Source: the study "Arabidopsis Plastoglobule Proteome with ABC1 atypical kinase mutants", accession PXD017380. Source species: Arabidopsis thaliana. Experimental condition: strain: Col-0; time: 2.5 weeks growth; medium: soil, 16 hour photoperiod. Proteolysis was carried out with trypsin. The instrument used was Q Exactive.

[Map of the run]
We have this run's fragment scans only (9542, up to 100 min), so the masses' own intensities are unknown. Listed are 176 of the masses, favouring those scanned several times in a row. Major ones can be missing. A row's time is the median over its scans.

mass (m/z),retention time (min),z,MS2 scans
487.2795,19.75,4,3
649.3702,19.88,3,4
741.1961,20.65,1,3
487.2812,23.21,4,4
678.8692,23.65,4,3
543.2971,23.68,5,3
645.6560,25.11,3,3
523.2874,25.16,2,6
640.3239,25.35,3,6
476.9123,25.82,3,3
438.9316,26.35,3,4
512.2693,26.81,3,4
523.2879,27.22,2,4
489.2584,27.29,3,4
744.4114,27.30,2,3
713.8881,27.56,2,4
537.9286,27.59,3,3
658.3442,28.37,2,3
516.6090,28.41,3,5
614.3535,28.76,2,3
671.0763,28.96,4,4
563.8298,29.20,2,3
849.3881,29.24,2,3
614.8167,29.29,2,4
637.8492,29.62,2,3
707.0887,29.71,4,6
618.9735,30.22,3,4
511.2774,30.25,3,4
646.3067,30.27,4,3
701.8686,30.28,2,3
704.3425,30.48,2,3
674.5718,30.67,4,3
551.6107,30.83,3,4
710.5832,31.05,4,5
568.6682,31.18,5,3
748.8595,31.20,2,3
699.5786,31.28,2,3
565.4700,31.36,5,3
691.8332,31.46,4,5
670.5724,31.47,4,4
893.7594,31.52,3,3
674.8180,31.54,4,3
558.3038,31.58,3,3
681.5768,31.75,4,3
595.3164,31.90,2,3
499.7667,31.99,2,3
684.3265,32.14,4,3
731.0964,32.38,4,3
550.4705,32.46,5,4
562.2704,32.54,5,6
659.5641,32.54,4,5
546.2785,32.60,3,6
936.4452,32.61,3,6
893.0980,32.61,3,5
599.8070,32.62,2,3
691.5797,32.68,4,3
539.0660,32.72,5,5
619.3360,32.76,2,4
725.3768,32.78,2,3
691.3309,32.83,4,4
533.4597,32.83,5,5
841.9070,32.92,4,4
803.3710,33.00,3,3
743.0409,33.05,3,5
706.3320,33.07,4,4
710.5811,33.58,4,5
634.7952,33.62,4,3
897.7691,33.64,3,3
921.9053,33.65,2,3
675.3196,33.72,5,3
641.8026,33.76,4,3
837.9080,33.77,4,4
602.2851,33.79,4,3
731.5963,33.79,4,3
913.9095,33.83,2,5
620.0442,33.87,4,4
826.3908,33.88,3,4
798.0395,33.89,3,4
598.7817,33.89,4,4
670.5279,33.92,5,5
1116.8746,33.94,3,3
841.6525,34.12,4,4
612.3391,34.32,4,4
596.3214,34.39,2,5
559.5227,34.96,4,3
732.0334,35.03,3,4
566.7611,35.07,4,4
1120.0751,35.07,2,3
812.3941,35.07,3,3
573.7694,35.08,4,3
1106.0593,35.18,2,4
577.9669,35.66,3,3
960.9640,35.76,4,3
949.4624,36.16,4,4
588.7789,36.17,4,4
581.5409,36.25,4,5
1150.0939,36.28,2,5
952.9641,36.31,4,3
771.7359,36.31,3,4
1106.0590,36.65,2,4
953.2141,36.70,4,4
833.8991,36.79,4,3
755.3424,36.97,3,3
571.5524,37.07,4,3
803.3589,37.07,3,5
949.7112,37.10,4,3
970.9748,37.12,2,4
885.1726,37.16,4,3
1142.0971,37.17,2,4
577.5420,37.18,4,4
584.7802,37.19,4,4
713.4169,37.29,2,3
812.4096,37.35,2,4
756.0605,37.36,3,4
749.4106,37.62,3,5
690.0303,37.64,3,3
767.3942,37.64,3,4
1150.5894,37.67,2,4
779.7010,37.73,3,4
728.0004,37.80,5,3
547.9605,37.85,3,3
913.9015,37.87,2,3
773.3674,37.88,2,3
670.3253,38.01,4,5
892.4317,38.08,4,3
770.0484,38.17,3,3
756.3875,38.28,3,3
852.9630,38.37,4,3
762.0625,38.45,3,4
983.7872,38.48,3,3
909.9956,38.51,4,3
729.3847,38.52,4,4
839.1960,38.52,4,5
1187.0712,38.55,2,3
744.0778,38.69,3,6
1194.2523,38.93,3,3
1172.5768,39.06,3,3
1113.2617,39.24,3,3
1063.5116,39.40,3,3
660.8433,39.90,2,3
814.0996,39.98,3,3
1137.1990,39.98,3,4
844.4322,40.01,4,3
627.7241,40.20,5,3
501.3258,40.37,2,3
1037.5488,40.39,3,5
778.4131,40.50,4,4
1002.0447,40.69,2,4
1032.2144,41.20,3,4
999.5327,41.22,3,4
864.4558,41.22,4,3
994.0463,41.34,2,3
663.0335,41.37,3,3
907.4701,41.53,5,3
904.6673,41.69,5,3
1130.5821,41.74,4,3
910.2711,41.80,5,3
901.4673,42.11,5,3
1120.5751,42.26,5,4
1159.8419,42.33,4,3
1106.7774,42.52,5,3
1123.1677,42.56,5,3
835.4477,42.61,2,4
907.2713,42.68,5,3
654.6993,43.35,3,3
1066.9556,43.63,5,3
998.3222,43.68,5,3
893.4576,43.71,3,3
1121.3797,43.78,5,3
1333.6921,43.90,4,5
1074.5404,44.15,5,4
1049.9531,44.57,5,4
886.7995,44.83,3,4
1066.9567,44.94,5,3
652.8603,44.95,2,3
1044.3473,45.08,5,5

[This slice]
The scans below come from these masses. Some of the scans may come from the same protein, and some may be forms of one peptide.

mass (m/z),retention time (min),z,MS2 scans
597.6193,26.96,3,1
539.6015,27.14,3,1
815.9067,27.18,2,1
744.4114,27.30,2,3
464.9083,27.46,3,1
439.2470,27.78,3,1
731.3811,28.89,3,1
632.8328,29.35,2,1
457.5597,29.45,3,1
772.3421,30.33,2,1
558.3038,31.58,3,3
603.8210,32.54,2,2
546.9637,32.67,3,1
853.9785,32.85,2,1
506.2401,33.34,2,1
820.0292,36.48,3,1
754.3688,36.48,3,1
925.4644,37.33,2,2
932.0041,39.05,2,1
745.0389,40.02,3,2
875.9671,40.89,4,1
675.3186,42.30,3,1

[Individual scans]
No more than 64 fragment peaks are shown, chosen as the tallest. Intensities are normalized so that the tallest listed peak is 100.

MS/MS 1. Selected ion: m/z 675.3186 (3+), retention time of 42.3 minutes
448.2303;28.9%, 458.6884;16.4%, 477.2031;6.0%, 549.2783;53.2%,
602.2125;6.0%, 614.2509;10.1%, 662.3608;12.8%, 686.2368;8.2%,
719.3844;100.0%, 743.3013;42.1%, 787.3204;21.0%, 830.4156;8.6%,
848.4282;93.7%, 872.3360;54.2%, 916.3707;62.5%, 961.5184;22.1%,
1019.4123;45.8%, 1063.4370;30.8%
Candidate sequences:
  GYITAQEEFLEGITWSR and an aluminium ion in place of three protons (+23.958 Da), position not fixed by the fragments (0.90)
Protein: Lipoxygenase 2, chloroplastic (LOX2, P38418)
Labelled peaks:
448.2303;28.9% = y3, 458.6884;16.4% = ?, 477.2031;6.0% = ?, 549.2783;53.2% = y4,
602.2125;6.0% = ?, 614.2509;10.1% = ?, 662.3608;12.8% = y5, 686.2368;8.2% = ?,
719.3844;100.0% = y6, 743.3013;42.1% = ?, 787.3204;21.0% = b7, 830.4156;8.6% = y7-H2O,
848.4282;93.7% = y7, 872.3360;54.2% = ?, 916.3707;62.5% = b8, 961.5184;22.1% = y8,
1019.4123;45.8% = ?, 1063.4370;30.8% = b9

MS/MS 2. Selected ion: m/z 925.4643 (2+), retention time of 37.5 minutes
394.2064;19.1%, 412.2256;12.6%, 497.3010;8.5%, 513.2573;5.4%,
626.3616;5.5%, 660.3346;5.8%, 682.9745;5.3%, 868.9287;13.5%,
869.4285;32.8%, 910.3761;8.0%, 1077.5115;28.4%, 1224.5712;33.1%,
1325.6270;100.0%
Candidate sequences:
  LPGGSITFTC(cam)ESWVAPK (0.45)
  LPGGSLTFTC(cam)ESWVAPK (0.45)
I/L variants: identical fragment masses.
Protein: Lipoxygenase 2, chloroplastic (LOX2, P38418)
Labelled peaks (first sequence):
394.2064;19.1% = b5-H2O, 412.2256;12.6% = b5, 497.3010;8.5% = ?, 513.2573;5.4% = ?,
626.3616;5.5% = b7, 660.3346;5.8% = ?, 682.9745;5.3% = ?, 868.9287;13.5% = y16^2,
869.4285;32.8% = ?, 910.3761;8.0% = ?, 1077.5115;28.4% = y9, 1224.5712;33.1% = y10,
1325.6270;100.0% = y11

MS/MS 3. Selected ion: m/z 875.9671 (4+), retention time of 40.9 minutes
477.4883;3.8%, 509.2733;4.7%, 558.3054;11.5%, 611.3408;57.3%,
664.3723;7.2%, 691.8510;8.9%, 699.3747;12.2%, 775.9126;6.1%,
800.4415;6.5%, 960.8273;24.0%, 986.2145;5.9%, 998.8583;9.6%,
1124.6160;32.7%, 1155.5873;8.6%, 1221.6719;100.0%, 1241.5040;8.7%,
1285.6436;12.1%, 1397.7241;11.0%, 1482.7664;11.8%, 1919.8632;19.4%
Candidate sequences:
  TLFFLSDDSTLRPVAIELTC(cam)PPNINKPQWK (0.60)
Protein: Lipoxygenase 2, chloroplastic (LOX2, P38418), if the peptide is right
Labelled peaks:
477.4883;3.8% = ?, 509.2733;4.7% = b4, 558.3054;11.5% = y4, 611.3408;57.3% = y10^2,
664.3723;7.2% = ?, 691.8510;8.9% = ?, 699.3747;12.2% = ?, 775.9126;6.1% = ?,
800.4415;6.5% = y6, 960.8273;24.0% = ?, 986.2145;5.9% = ?, 998.8583;9.6% = ?,
1124.6160;32.7% = y9, 1155.5873;8.6% = ?, 1221.6719;100.0% = y10, 1241.5040;8.7% = ?,
1285.6436;12.1% = b23-H2O^2, 1397.7241;11.0% = ?, 1482.7664;11.8% = y12, 1919.8632;19.4% = ?

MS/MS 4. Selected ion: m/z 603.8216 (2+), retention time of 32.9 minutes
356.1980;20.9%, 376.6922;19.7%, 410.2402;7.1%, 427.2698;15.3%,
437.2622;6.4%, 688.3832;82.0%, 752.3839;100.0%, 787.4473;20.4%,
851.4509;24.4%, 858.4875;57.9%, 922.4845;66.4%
Candidate sequences:
  GAGVAVPM(ox)FSVR (0.90)
Protein: 4-alpha-glucanotransferase DPE2 (DPE2, Q8RXD9)
Labelled peaks:
356.1980;20.9% = b5, 376.6922;19.7% = y6^2, 410.2402;7.1% = ?, 427.2698;15.3% = ?,
437.2622;6.4% = b6-H2O, 688.3832;82.0% = y6-CH4SO, 752.3839;100.0% = y6, 787.4473;20.4% = y7-CH4SO,
851.4509;24.4% = y7, 858.4875;57.9% = y8-CH4SO, 922.4845;66.4% = y8

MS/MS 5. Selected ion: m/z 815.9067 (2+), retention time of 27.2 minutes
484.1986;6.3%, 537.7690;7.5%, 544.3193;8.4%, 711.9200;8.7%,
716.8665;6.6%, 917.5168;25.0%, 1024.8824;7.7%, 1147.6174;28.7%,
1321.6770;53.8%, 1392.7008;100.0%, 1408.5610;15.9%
Candidate sequences:
  THAC(pam)TEPYIIAANR (0.40)
Protein: Lipoxygenase 2, chloroplastic (LOX2, P38418), if the peptide is right
Labelled peaks:
484.1986;6.3% = b4, 537.7690;7.5% = ?, 544.3193;8.4% = y5, 711.9200;8.7% = ?,
716.8665;6.6% = ?, 917.5168;25.0% = y8, 1024.8824;7.7% = ?, 1147.6174;28.7% = y10,
1321.6770;53.8% = y11, 1392.7008;100.0% = y12, 1408.5610;15.9% = ?

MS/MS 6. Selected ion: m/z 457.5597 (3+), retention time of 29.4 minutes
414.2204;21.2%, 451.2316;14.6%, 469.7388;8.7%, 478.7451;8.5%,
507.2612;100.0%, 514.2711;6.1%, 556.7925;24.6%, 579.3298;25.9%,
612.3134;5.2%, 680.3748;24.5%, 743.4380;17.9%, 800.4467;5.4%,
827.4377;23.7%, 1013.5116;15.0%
Candidate sequences:
  EEVGEFTKFER (0.99)
Protein: Lipoxygenase 2, chloroplastic (LOX2, P38418)
Labelled peaks:
414.2204;21.2% = y6^2, 451.2316;14.6% = y3, 469.7388;8.7% = y7-H2O^2, 478.7451;8.5% = y7^2,
507.2612;100.0% = y8^2, 514.2711;6.1% = ?, 556.7925;24.6% = y9^2, 579.3298;25.9% = y4,
612.3134;5.2% = y10-H2O^2, 680.3748;24.5% = y5, 743.4380;17.9% = ?, 800.4467;5.4% = ?,
827.4377;23.7% = y6, 1013.5116;15.0% = y8

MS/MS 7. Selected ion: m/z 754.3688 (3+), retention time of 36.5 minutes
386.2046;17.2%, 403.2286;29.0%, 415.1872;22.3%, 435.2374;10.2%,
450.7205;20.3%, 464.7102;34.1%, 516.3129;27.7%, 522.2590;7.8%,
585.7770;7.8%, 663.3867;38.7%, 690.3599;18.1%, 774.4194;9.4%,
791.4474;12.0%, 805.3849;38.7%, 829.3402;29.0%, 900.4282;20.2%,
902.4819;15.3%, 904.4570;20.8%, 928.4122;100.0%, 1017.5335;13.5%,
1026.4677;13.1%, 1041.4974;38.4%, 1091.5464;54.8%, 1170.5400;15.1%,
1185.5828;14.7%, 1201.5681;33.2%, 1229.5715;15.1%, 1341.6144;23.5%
Candidate sequences: not identified

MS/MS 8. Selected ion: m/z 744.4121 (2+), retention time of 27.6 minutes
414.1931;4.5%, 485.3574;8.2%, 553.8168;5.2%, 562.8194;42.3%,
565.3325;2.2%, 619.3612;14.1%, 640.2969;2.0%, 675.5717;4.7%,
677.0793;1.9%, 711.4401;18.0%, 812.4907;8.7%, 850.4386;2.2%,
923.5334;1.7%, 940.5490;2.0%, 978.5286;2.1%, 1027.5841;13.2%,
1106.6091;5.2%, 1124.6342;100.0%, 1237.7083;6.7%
Candidate sequences:
  SYLPSQTPEPLKK (0.99)
Protein: Lipoxygenase 2, chloroplastic (LOX2, P38418)
Labelled peaks:
414.1931;4.5% = ?, 485.3574;8.2% = ?, 553.8168;5.2% = y10-H2O^2, 562.8194;42.3% = y10^2,
565.3325;2.2% = int. PEPLK, 619.3612;14.1% = y11^2, 640.2969;2.0% = int. PSQTPE, 675.5717;4.7% = ?,
677.0793;1.9% = ?, 711.4401;18.0% = y6, 812.4907;8.7% = y7, 850.4386;2.2% = ?,
923.5334;1.7% = ?, 940.5490;2.0% = y8, 978.5286;2.1% = ?, 1027.5841;13.2% = y9,
1106.6091;5.2% = ?, 1124.6342;100.0% = y10, 1237.7083;6.7% = y11

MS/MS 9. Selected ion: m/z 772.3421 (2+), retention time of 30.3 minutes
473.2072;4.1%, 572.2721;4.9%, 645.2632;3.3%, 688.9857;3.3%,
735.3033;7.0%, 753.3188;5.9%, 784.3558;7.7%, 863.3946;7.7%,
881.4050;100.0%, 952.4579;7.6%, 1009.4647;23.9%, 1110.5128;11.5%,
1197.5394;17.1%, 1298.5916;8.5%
Candidate sequences:
  MNTSTGAPPDYFDK (0.99)
Protein: 4-alpha-glucanotransferase DPE2 (DPE2, Q8RXD9)
Labelled peaks:
473.2072;4.1% = int. PPDY, 572.2721;4.9% = y4, 645.2632;3.3% = b7-H2O, 688.9857;3.3% = ?,
735.3033;7.0% = int. PPDYFD, 753.3188;5.9% = ?, 784.3558;7.7% = y6, 863.3946;7.7% = y7-H2O,
881.4050;100.0% = y7, 952.4579;7.6% = ?, 1009.4647;23.9% = y9, 1110.5128;11.5% = y10,
1197.5394;17.1% = y11, 1298.5916;8.5% = y12

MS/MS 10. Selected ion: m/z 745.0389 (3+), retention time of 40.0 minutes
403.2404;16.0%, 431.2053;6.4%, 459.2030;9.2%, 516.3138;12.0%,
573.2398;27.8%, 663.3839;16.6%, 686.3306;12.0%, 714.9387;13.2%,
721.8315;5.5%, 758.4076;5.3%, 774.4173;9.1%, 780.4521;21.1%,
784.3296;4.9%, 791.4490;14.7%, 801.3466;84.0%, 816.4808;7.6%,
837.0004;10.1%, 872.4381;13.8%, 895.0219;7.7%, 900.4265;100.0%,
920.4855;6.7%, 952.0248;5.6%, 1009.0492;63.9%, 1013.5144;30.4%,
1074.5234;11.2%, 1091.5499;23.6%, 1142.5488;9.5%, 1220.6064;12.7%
Candidate sequences:
  MLDNMVVPLENGDVDVTMLK (0.60)
Protein: Nicotinate-nucleotide pyrophosphorylase [carboxylating], chloroplastic (QPT, Q9ZU32), if the peptide is right
Labelled peaks:
403.2404;16.0% = ?, 431.2053;6.4% = ?, 459.2030;9.2% = ?, 516.3138;12.0% = ?,
573.2398;27.8% = ?, 663.3839;16.6% = ?, 686.3306;12.0% = ?, 714.9387;13.2% = ?,
721.8315;5.5% = ?, 758.4076;5.3% = ?, 774.4173;9.1% = ?, 780.4521;21.1% = ?,
784.3296;4.9% = ?, 791.4490;14.7% = ?, 801.3466;84.0% = ?, 816.4808;7.6% = ?,
837.0004;10.1% = ?, 872.4381;13.8% = a8, 895.0219;7.7% = ?, 900.4265;100.0% = b8,
920.4855;6.7% = y8, 952.0248;5.6% = ?, 1009.0492;63.9% = ?, 1013.5144;30.4% = b9,
1074.5234;11.2% = y10-NH3, 1091.5499;23.6% = y10, 1142.5488;9.5% = b10, 1220.6064;12.7% = y11

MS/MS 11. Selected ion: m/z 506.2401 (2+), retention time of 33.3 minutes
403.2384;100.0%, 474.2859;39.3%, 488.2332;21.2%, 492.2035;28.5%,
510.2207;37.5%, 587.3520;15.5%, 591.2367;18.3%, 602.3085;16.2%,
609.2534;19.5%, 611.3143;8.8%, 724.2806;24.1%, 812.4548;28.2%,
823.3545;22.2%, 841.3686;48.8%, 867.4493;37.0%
Candidate sequences:
  GLDDIADIR + an aluminium ion in place of three protons (+23.958 Da) (site open) (0.90)
Protein: Lipoxygenase 2, chloroplastic (LOX2, P38418)
Labelled peaks:
403.2384;100.0% = ?, 474.2859;39.3% = ?, 488.2332;21.2% = ?, 492.2035;28.5% = ?,
510.2207;37.5% = ?, 587.3520;15.5% = y5, 591.2367;18.3% = b6-H2O, 602.3085;16.2% = ?,
609.2534;19.5% = b6, 611.3143;8.8% = ?, 724.2806;24.1% = b7, 812.4548;28.2% = ?,
823.3545;22.2% = y7-H2O, 841.3686;48.8% = y7, 867.4493;37.0% = ?

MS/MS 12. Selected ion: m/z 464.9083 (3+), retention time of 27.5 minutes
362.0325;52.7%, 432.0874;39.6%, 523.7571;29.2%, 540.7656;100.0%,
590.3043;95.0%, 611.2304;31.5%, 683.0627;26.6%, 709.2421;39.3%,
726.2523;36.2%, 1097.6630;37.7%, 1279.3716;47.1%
Candidate sequences:
  NVVLIKDPEDAR with an aluminium ion in place of three protons (+23.958 Da) (unlocalised) (0.40)
Protein: 4-alpha-glucanotransferase DPE2 (DPE2, Q8RXD9), if the peptide is right
Labelled peaks:
362.0325;52.7% = ?, 432.0874;39.6% = ?, 523.7571;29.2% = ?, 540.7656;100.0% = y9^2,
590.3043;95.0% = y10^2, 611.2304;31.5% = y5, 683.0627;26.6% = ?, 709.2421;39.3% = y6-NH3,
726.2523;36.2% = y6, 1097.6630;37.7% = ?, 1279.3716;47.1% = ?

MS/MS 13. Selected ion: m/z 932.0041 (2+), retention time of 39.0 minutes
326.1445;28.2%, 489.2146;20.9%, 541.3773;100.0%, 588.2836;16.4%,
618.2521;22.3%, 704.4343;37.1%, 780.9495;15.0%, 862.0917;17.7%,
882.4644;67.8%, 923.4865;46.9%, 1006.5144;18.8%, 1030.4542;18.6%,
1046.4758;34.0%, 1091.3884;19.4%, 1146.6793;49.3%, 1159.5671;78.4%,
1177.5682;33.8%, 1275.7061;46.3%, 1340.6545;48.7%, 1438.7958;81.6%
Candidate sequences:
  VPNNYETDLIYPIIAK (0.90)
Protein: Alanine--tRNA ligase, chloroplastic/mitochondrial (EMB86, Q9FFC7)
Labelled peaks:
326.1445;28.2% = int. PNN, 489.2146;20.9% = ?, 541.3773;100.0% = y5, 588.2836;16.4% = b5,
618.2521;22.3% = int. PNNYE, 704.4343;37.1% = y6, 780.9495;15.0% = ?, 862.0917;17.7% = ?,
882.4644;67.8% = y15^2, 923.4865;46.9% = p-NH3^2, 1006.5144;18.8% = ?, 1030.4542;18.6% = ?,
1046.4758;34.0% = b9, 1091.3884;19.4% = ?, 1146.6793;49.3% = y10, 1159.5671;78.4% = b10,
1177.5682;33.8% = ?, 1275.7061;46.3% = y11, 1340.6545;48.7% = ?, 1438.7958;81.6% = y12

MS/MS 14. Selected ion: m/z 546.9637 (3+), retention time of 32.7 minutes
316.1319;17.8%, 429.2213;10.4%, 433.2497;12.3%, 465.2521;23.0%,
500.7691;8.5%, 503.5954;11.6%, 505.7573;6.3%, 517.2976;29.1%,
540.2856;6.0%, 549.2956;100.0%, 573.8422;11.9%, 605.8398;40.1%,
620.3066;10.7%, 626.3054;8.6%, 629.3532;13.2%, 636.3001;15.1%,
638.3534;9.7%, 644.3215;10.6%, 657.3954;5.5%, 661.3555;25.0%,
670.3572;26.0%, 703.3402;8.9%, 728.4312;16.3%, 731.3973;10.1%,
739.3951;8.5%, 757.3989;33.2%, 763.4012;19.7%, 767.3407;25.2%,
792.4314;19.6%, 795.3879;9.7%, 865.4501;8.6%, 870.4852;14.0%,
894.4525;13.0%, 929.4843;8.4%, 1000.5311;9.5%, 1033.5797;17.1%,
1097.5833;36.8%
Candidate sequences:
  IWELPAHAM(ox)TGLVGK (0.99)
Protein: 4-alpha-glucanotransferase DPE2 (DPE2, Q8RXD9)
Labelled peaks:
316.1319;17.8% = int. WE, 429.2213;10.4% = b3, 433.2497;12.3% = y9-CH4SO^2, 465.2521;23.0% = y9^2,
500.7691;8.5% = y10^2, 503.5954;11.6% = ?, 505.7573;6.3% = ?, 517.2976;29.1% = y11-CH4SO^2,
540.2856;6.0% = y11-H2O^2, 549.2956;100.0% = y11^2, 573.8422;11.9% = y12-CH4SO^2, 605.8398;40.1% = y12^2,
620.3066;10.7% = ?, 626.3054;8.6% = ?, 629.3532;13.2% = ?, 636.3001;15.1% = ?,
638.3534;9.7% = ?, 644.3215;10.6% = ?, 657.3954;5.5% = y7-CH4SO, 661.3555;25.0% = y13-H2O^2,
670.3572;26.0% = y13^2, 703.3402;8.9% = ?, 728.4312;16.3% = y8-CH4SO, 731.3973;10.1% = y14-CH4SO^2,
739.3951;8.5% = ?, 757.3989;33.2% = ?, 763.4012;19.7% = y14^2, 767.3407;25.2% = ?,
792.4314;19.6% = y8, 795.3879;9.7% = ?, 865.4501;8.6% = ?, 870.4852;14.0% = ?,
894.4525;13.0% = ?, 929.4843;8.4% = y9, 1000.5311;9.5% = y10, 1033.5797;17.1% = y11-CH4SO,
1097.5833;36.8% = y11
Likely co-fragmented peptide: GAPHPPSLLM(ox)ADTWK, charge 3, m/z 546.28; its peaks: y5 (620.3066), b7 (644.3215), b8 (757.3989), y6 (767.3407), b9 (870.4852)

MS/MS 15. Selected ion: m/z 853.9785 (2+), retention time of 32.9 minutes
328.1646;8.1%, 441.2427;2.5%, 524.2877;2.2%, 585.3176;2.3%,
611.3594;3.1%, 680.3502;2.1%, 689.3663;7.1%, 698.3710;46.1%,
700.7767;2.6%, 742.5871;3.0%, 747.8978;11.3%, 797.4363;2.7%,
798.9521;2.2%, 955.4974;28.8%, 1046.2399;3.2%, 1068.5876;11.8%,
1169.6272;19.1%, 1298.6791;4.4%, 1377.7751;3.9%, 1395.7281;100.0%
Candidate sequences:
  LVVPETLTGGESVHLR (0.99)
Protein: 4-alpha-glucanotransferase DPE2 (DPE2, Q8RXD9)
Labelled peaks:
328.1646;8.1% = ?, 441.2427;2.5% = ?, 524.2877;2.2% = ?, 585.3176;2.3% = y11^2,
611.3594;3.1% = y5, 680.3502;2.1% = ?, 689.3663;7.1% = y13-H2O^2, 698.3710;46.1% = y13^2,
700.7767;2.6% = ?, 742.5871;3.0% = ?, 747.8978;11.3% = y14^2, 797.4363;2.7% = y7,
798.9521;2.2% = ?, 955.4974;28.8% = y9, 1046.2399;3.2% = ?, 1068.5876;11.8% = y10,
1169.6272;19.1% = y11, 1298.6791;4.4% = y12, 1377.7751;3.9% = ?, 1395.7281;100.0% = y13

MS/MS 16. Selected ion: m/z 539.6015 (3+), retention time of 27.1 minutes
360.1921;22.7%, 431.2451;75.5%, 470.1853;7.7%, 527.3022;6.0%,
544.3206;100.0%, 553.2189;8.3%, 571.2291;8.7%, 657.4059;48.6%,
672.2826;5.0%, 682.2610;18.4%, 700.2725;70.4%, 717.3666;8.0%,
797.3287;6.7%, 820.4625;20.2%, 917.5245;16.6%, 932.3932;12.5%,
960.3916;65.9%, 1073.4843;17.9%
Candidate sequences:
  THAC(cam)TEPYIIAANR (0.99)
Protein: Lipoxygenase 2, chloroplastic (LOX2, P38418)
Labelled peaks:
360.1921;22.7% = ?, 431.2451;75.5% = ?, 470.1853;7.7% = b4, 527.3022;6.0% = y5-NH3,
544.3206;100.0% = y5, 553.2189;8.3% = b5-H2O, 571.2291;8.7% = b5, 657.4059;48.6% = y6,
672.2826;5.0% = a6, 682.2610;18.4% = b6-H2O, 700.2725;70.4% = b6, 717.3666;8.0% = ?,
797.3287;6.7% = b7, 820.4625;20.2% = y7, 917.5245;16.6% = y8, 932.3932;12.5% = a8,
960.3916;65.9% = b8, 1073.4843;17.9% = b9

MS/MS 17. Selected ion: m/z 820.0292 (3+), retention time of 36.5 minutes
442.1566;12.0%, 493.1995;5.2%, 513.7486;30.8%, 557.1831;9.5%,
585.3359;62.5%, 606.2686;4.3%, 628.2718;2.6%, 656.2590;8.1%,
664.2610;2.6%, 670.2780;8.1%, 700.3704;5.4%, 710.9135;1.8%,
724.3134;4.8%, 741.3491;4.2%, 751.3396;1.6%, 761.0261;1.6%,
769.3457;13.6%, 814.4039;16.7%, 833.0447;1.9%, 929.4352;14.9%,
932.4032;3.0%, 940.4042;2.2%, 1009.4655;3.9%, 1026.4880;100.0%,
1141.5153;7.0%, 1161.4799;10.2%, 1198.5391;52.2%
Candidate sequences:
  IYDYDVYNDVGDPDNDPELAR (0.99)
Protein: Lipoxygenase 2, chloroplastic (LOX2, P38418)
Labelled peaks:
442.1566;12.0% = int. DPDN, 493.1995;5.2% = ?, 513.7486;30.8% = y9^2, 557.1831;9.5% = ?,
585.3359;62.5% = y5, 606.2686;4.3% = ?, 628.2718;2.6% = ?, 656.2590;8.1% = ?,
664.2610;2.6% = ?, 670.2780;8.1% = b5, 700.3704;5.4% = y6, 710.9135;1.8% = ?,
724.3134;4.8% = ?, 741.3491;4.2% = a6, 751.3396;1.6% = b6-H2O, 761.0261;1.6% = ?,
769.3457;13.6% = b6, 814.4039;16.7% = y7, 833.0447;1.9% = ?, 929.4352;14.9% = y8,
932.4032;3.0% = b7, 940.4042;2.2% = ?, 1009.4655;3.9% = y9-NH3, 1026.4880;100.0% = y9,
1141.5153;7.0% = y10, 1161.4799;10.2% = b9, 1198.5391;52.2% = y11

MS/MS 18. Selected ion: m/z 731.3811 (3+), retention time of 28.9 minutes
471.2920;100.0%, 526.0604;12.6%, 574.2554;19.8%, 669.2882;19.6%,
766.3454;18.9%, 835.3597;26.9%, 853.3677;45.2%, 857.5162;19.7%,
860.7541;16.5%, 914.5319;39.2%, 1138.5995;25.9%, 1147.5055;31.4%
Candidate sequences:
  SPHSVEESPQSLGSTVVPVQK (0.90)
Protein: Low-temperature-induced 78 kDa protein (RD29A, Q06738)
Labelled peaks:
471.2920;100.0% = y4, 526.0604;12.6% = ?, 574.2554;19.8% = b11-H2O^2, 669.2882;19.6% = ?,
766.3454;18.9% = b7, 835.3597;26.9% = b8-H2O, 853.3677;45.2% = b8, 857.5162;19.7% = y8,
860.7541;16.5% = ?, 914.5319;39.2% = y9, 1138.5995;25.9% = ?, 1147.5055;31.4% = b11-H2O

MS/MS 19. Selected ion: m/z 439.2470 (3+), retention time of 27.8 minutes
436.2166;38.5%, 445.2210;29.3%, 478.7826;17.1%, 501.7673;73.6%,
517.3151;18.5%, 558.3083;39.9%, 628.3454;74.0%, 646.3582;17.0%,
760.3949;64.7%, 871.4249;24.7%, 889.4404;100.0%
Candidate sequences:
  SLLLENEDKVR (0.99)
Protein: 4-alpha-glucanotransferase DPE2 (DPE2, Q8RXD9)
Labelled peaks:
436.2166;38.5% = y7-H2O^2, 445.2210;29.3% = y7^2, 478.7826;17.1% = ?, 501.7673;73.6% = y8^2,
517.3151;18.5% = y4, 558.3083;39.9% = y9^2, 628.3454;74.0% = y5-H2O, 646.3582;17.0% = y5,
760.3949;64.7% = y6, 871.4249;24.7% = y7-H2O, 889.4404;100.0% = y7

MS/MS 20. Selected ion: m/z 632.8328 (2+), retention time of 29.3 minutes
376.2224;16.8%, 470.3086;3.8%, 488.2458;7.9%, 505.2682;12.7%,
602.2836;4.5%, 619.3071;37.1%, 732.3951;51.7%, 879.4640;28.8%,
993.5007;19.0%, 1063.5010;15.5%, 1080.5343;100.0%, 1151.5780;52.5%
Candidate sequences:
  IASNFLNETQK (0.99)
Protein: 4-alpha-glucanotransferase DPE2 (DPE2, Q8RXD9)
Labelled peaks:
376.2224;16.8% = y3, 470.3086;3.8% = ?, 488.2458;7.9% = y8-H2O^2, 505.2682;12.7% = y4,
602.2836;4.5% = y5-NH3, 619.3071;37.1% = y5, 732.3951;51.7% = y6, 879.4640;28.8% = y7,
993.5007;19.0% = y8, 1063.5010;15.5% = y9-NH3, 1080.5343;100.0% = y9, 1151.5780;52.5% = y10

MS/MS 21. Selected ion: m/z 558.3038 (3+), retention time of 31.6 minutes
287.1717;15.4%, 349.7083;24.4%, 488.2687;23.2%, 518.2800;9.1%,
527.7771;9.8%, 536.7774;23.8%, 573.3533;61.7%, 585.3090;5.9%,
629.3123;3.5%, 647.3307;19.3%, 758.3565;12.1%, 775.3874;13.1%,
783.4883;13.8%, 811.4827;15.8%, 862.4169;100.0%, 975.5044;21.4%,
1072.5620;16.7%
Candidate sequences:
  FRPSIPLSQEELEK (0.99)
Protein: 4-alpha-glucanotransferase DPE2 (DPE2, Q8RXD9)
Labelled peaks:
287.1717;15.4% = ?, 349.7083;24.4% = b6^2, 488.2687;23.2% = b4, 518.2800;9.1% = y4,
527.7771;9.8% = y9-H2O^2, 536.7774;23.8% = y9^2, 573.3533;61.7% = ?, 585.3090;5.9% = ?,
629.3123;3.5% = y5-H2O, 647.3307;19.3% = y5, 758.3565;12.1% = y6-NH3, 775.3874;13.1% = y6,
783.4883;13.8% = a7, 811.4827;15.8% = b7, 862.4169;100.0% = y7, 975.5044;21.4% = y8,
1072.5620;16.7% = y9

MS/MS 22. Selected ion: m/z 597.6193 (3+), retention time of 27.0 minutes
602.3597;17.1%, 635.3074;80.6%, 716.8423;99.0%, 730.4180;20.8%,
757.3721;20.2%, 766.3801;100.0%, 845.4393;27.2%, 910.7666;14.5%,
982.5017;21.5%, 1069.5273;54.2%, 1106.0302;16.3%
Candidate sequences:
  C(cam)VVYAESHDQALVGDK (0.99)
Protein: 1,4-alpha-glucan-branching enzyme 2-1, chloroplastic/amyloplastic (SBE2.1, O23647)
Labelled peaks:
602.3597;17.1% = y6, 635.3074;80.6% = y12^2, 716.8423;99.0% = y13^2, 730.4180;20.8% = y7,
757.3721;20.2% = y14-H2O^2, 766.3801;100.0% = y14^2, 845.4393;27.2% = y8, 910.7666;14.5% = ?,
982.5017;21.5% = y9, 1069.5273;54.2% = y10, 1106.0302;16.3% = ?

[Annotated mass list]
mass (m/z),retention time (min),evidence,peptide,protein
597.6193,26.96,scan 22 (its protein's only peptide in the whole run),C(cam)VVYAESHDQALVGDK,SBE2.1 (rests on one peptide)
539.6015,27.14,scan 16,THAC(cam)TEPYIIAANR,LOX2
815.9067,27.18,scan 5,THAC(pam)TEPYIIAANR (only a guess),"LOX2, if the peptide is right"
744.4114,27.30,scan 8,SYLPSQTPEPLKK,LOX2
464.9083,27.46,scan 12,NVVLIKDPEDAR + an aluminium ion in place of three protons (+23.958 Da) (site open) (only a guess),"DPE2, if the peptide is right"
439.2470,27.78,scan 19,SLLLENEDKVR,DPE2
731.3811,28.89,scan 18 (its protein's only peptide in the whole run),SPHSVEESPQSLGSTVVPVQK,RD29A (rests on one peptide)
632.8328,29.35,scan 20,IASNFLNETQK,DPE2
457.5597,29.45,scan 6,EEVGEFTKFER,LOX2
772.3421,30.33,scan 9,MNTSTGAPPDYFDK,DPE2
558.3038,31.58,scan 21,FRPSIPLSQEELEK,DPE2
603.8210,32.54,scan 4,GAGVAVPM(ox)FSVR,DPE2
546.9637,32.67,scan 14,IWELPAHAM(ox)TGLVGK,DPE2
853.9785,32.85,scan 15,LVVPETLTGGESVHLR,DPE2
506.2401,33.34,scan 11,GLDDIADIR + an aluminium ion in place of three protons (+23.958 Da) (site open),LOX2
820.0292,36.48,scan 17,IYDYDVYNDVGDPDNDPELAR,LOX2
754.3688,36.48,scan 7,unknown,-
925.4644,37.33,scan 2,LPGGSITFTC(cam)ESWVAPK (I or L uncertain),LOX2
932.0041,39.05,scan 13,VPNNYETDLIYPIIAK,EMB86
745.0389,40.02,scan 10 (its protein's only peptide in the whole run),MLDNMVVPLENGDVDVTMLK (uncertain),"QPT, if the peptide is right (rests on one peptide)"
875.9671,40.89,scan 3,TLFFLSDDSTLRPVAIELTC(cam)PPNINKPQWK (uncertain),"LOX2, if the peptide is right"
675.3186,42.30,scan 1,"GYITAQEEFLEGITWSR plus an aluminium ion in place of three protons (+23.958 Da), site not determined",LOX2

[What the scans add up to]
- Scans 1, 2, 6, 8, 11, 16 and 17: 7 peptides of Lipoxygenase 2, chloroplastic (LOX2, P38418). These scans cover residues 77-102, 172-188, 202-214, 229-260 and 558-571 of its 896 residues. Scans 3 and 5 may belong here too.
- Scans 4, 9, 14, 15, 19, 20 and 21: 7 peptides of 4-alpha-glucanotransferase DPE2 (DPE2, Q8RXD9). These scans cover residues 102-117, 270-281, 510-523, 571-599, 629-639 and 665-675 of its 955 residues. Scan 12 may belong here too.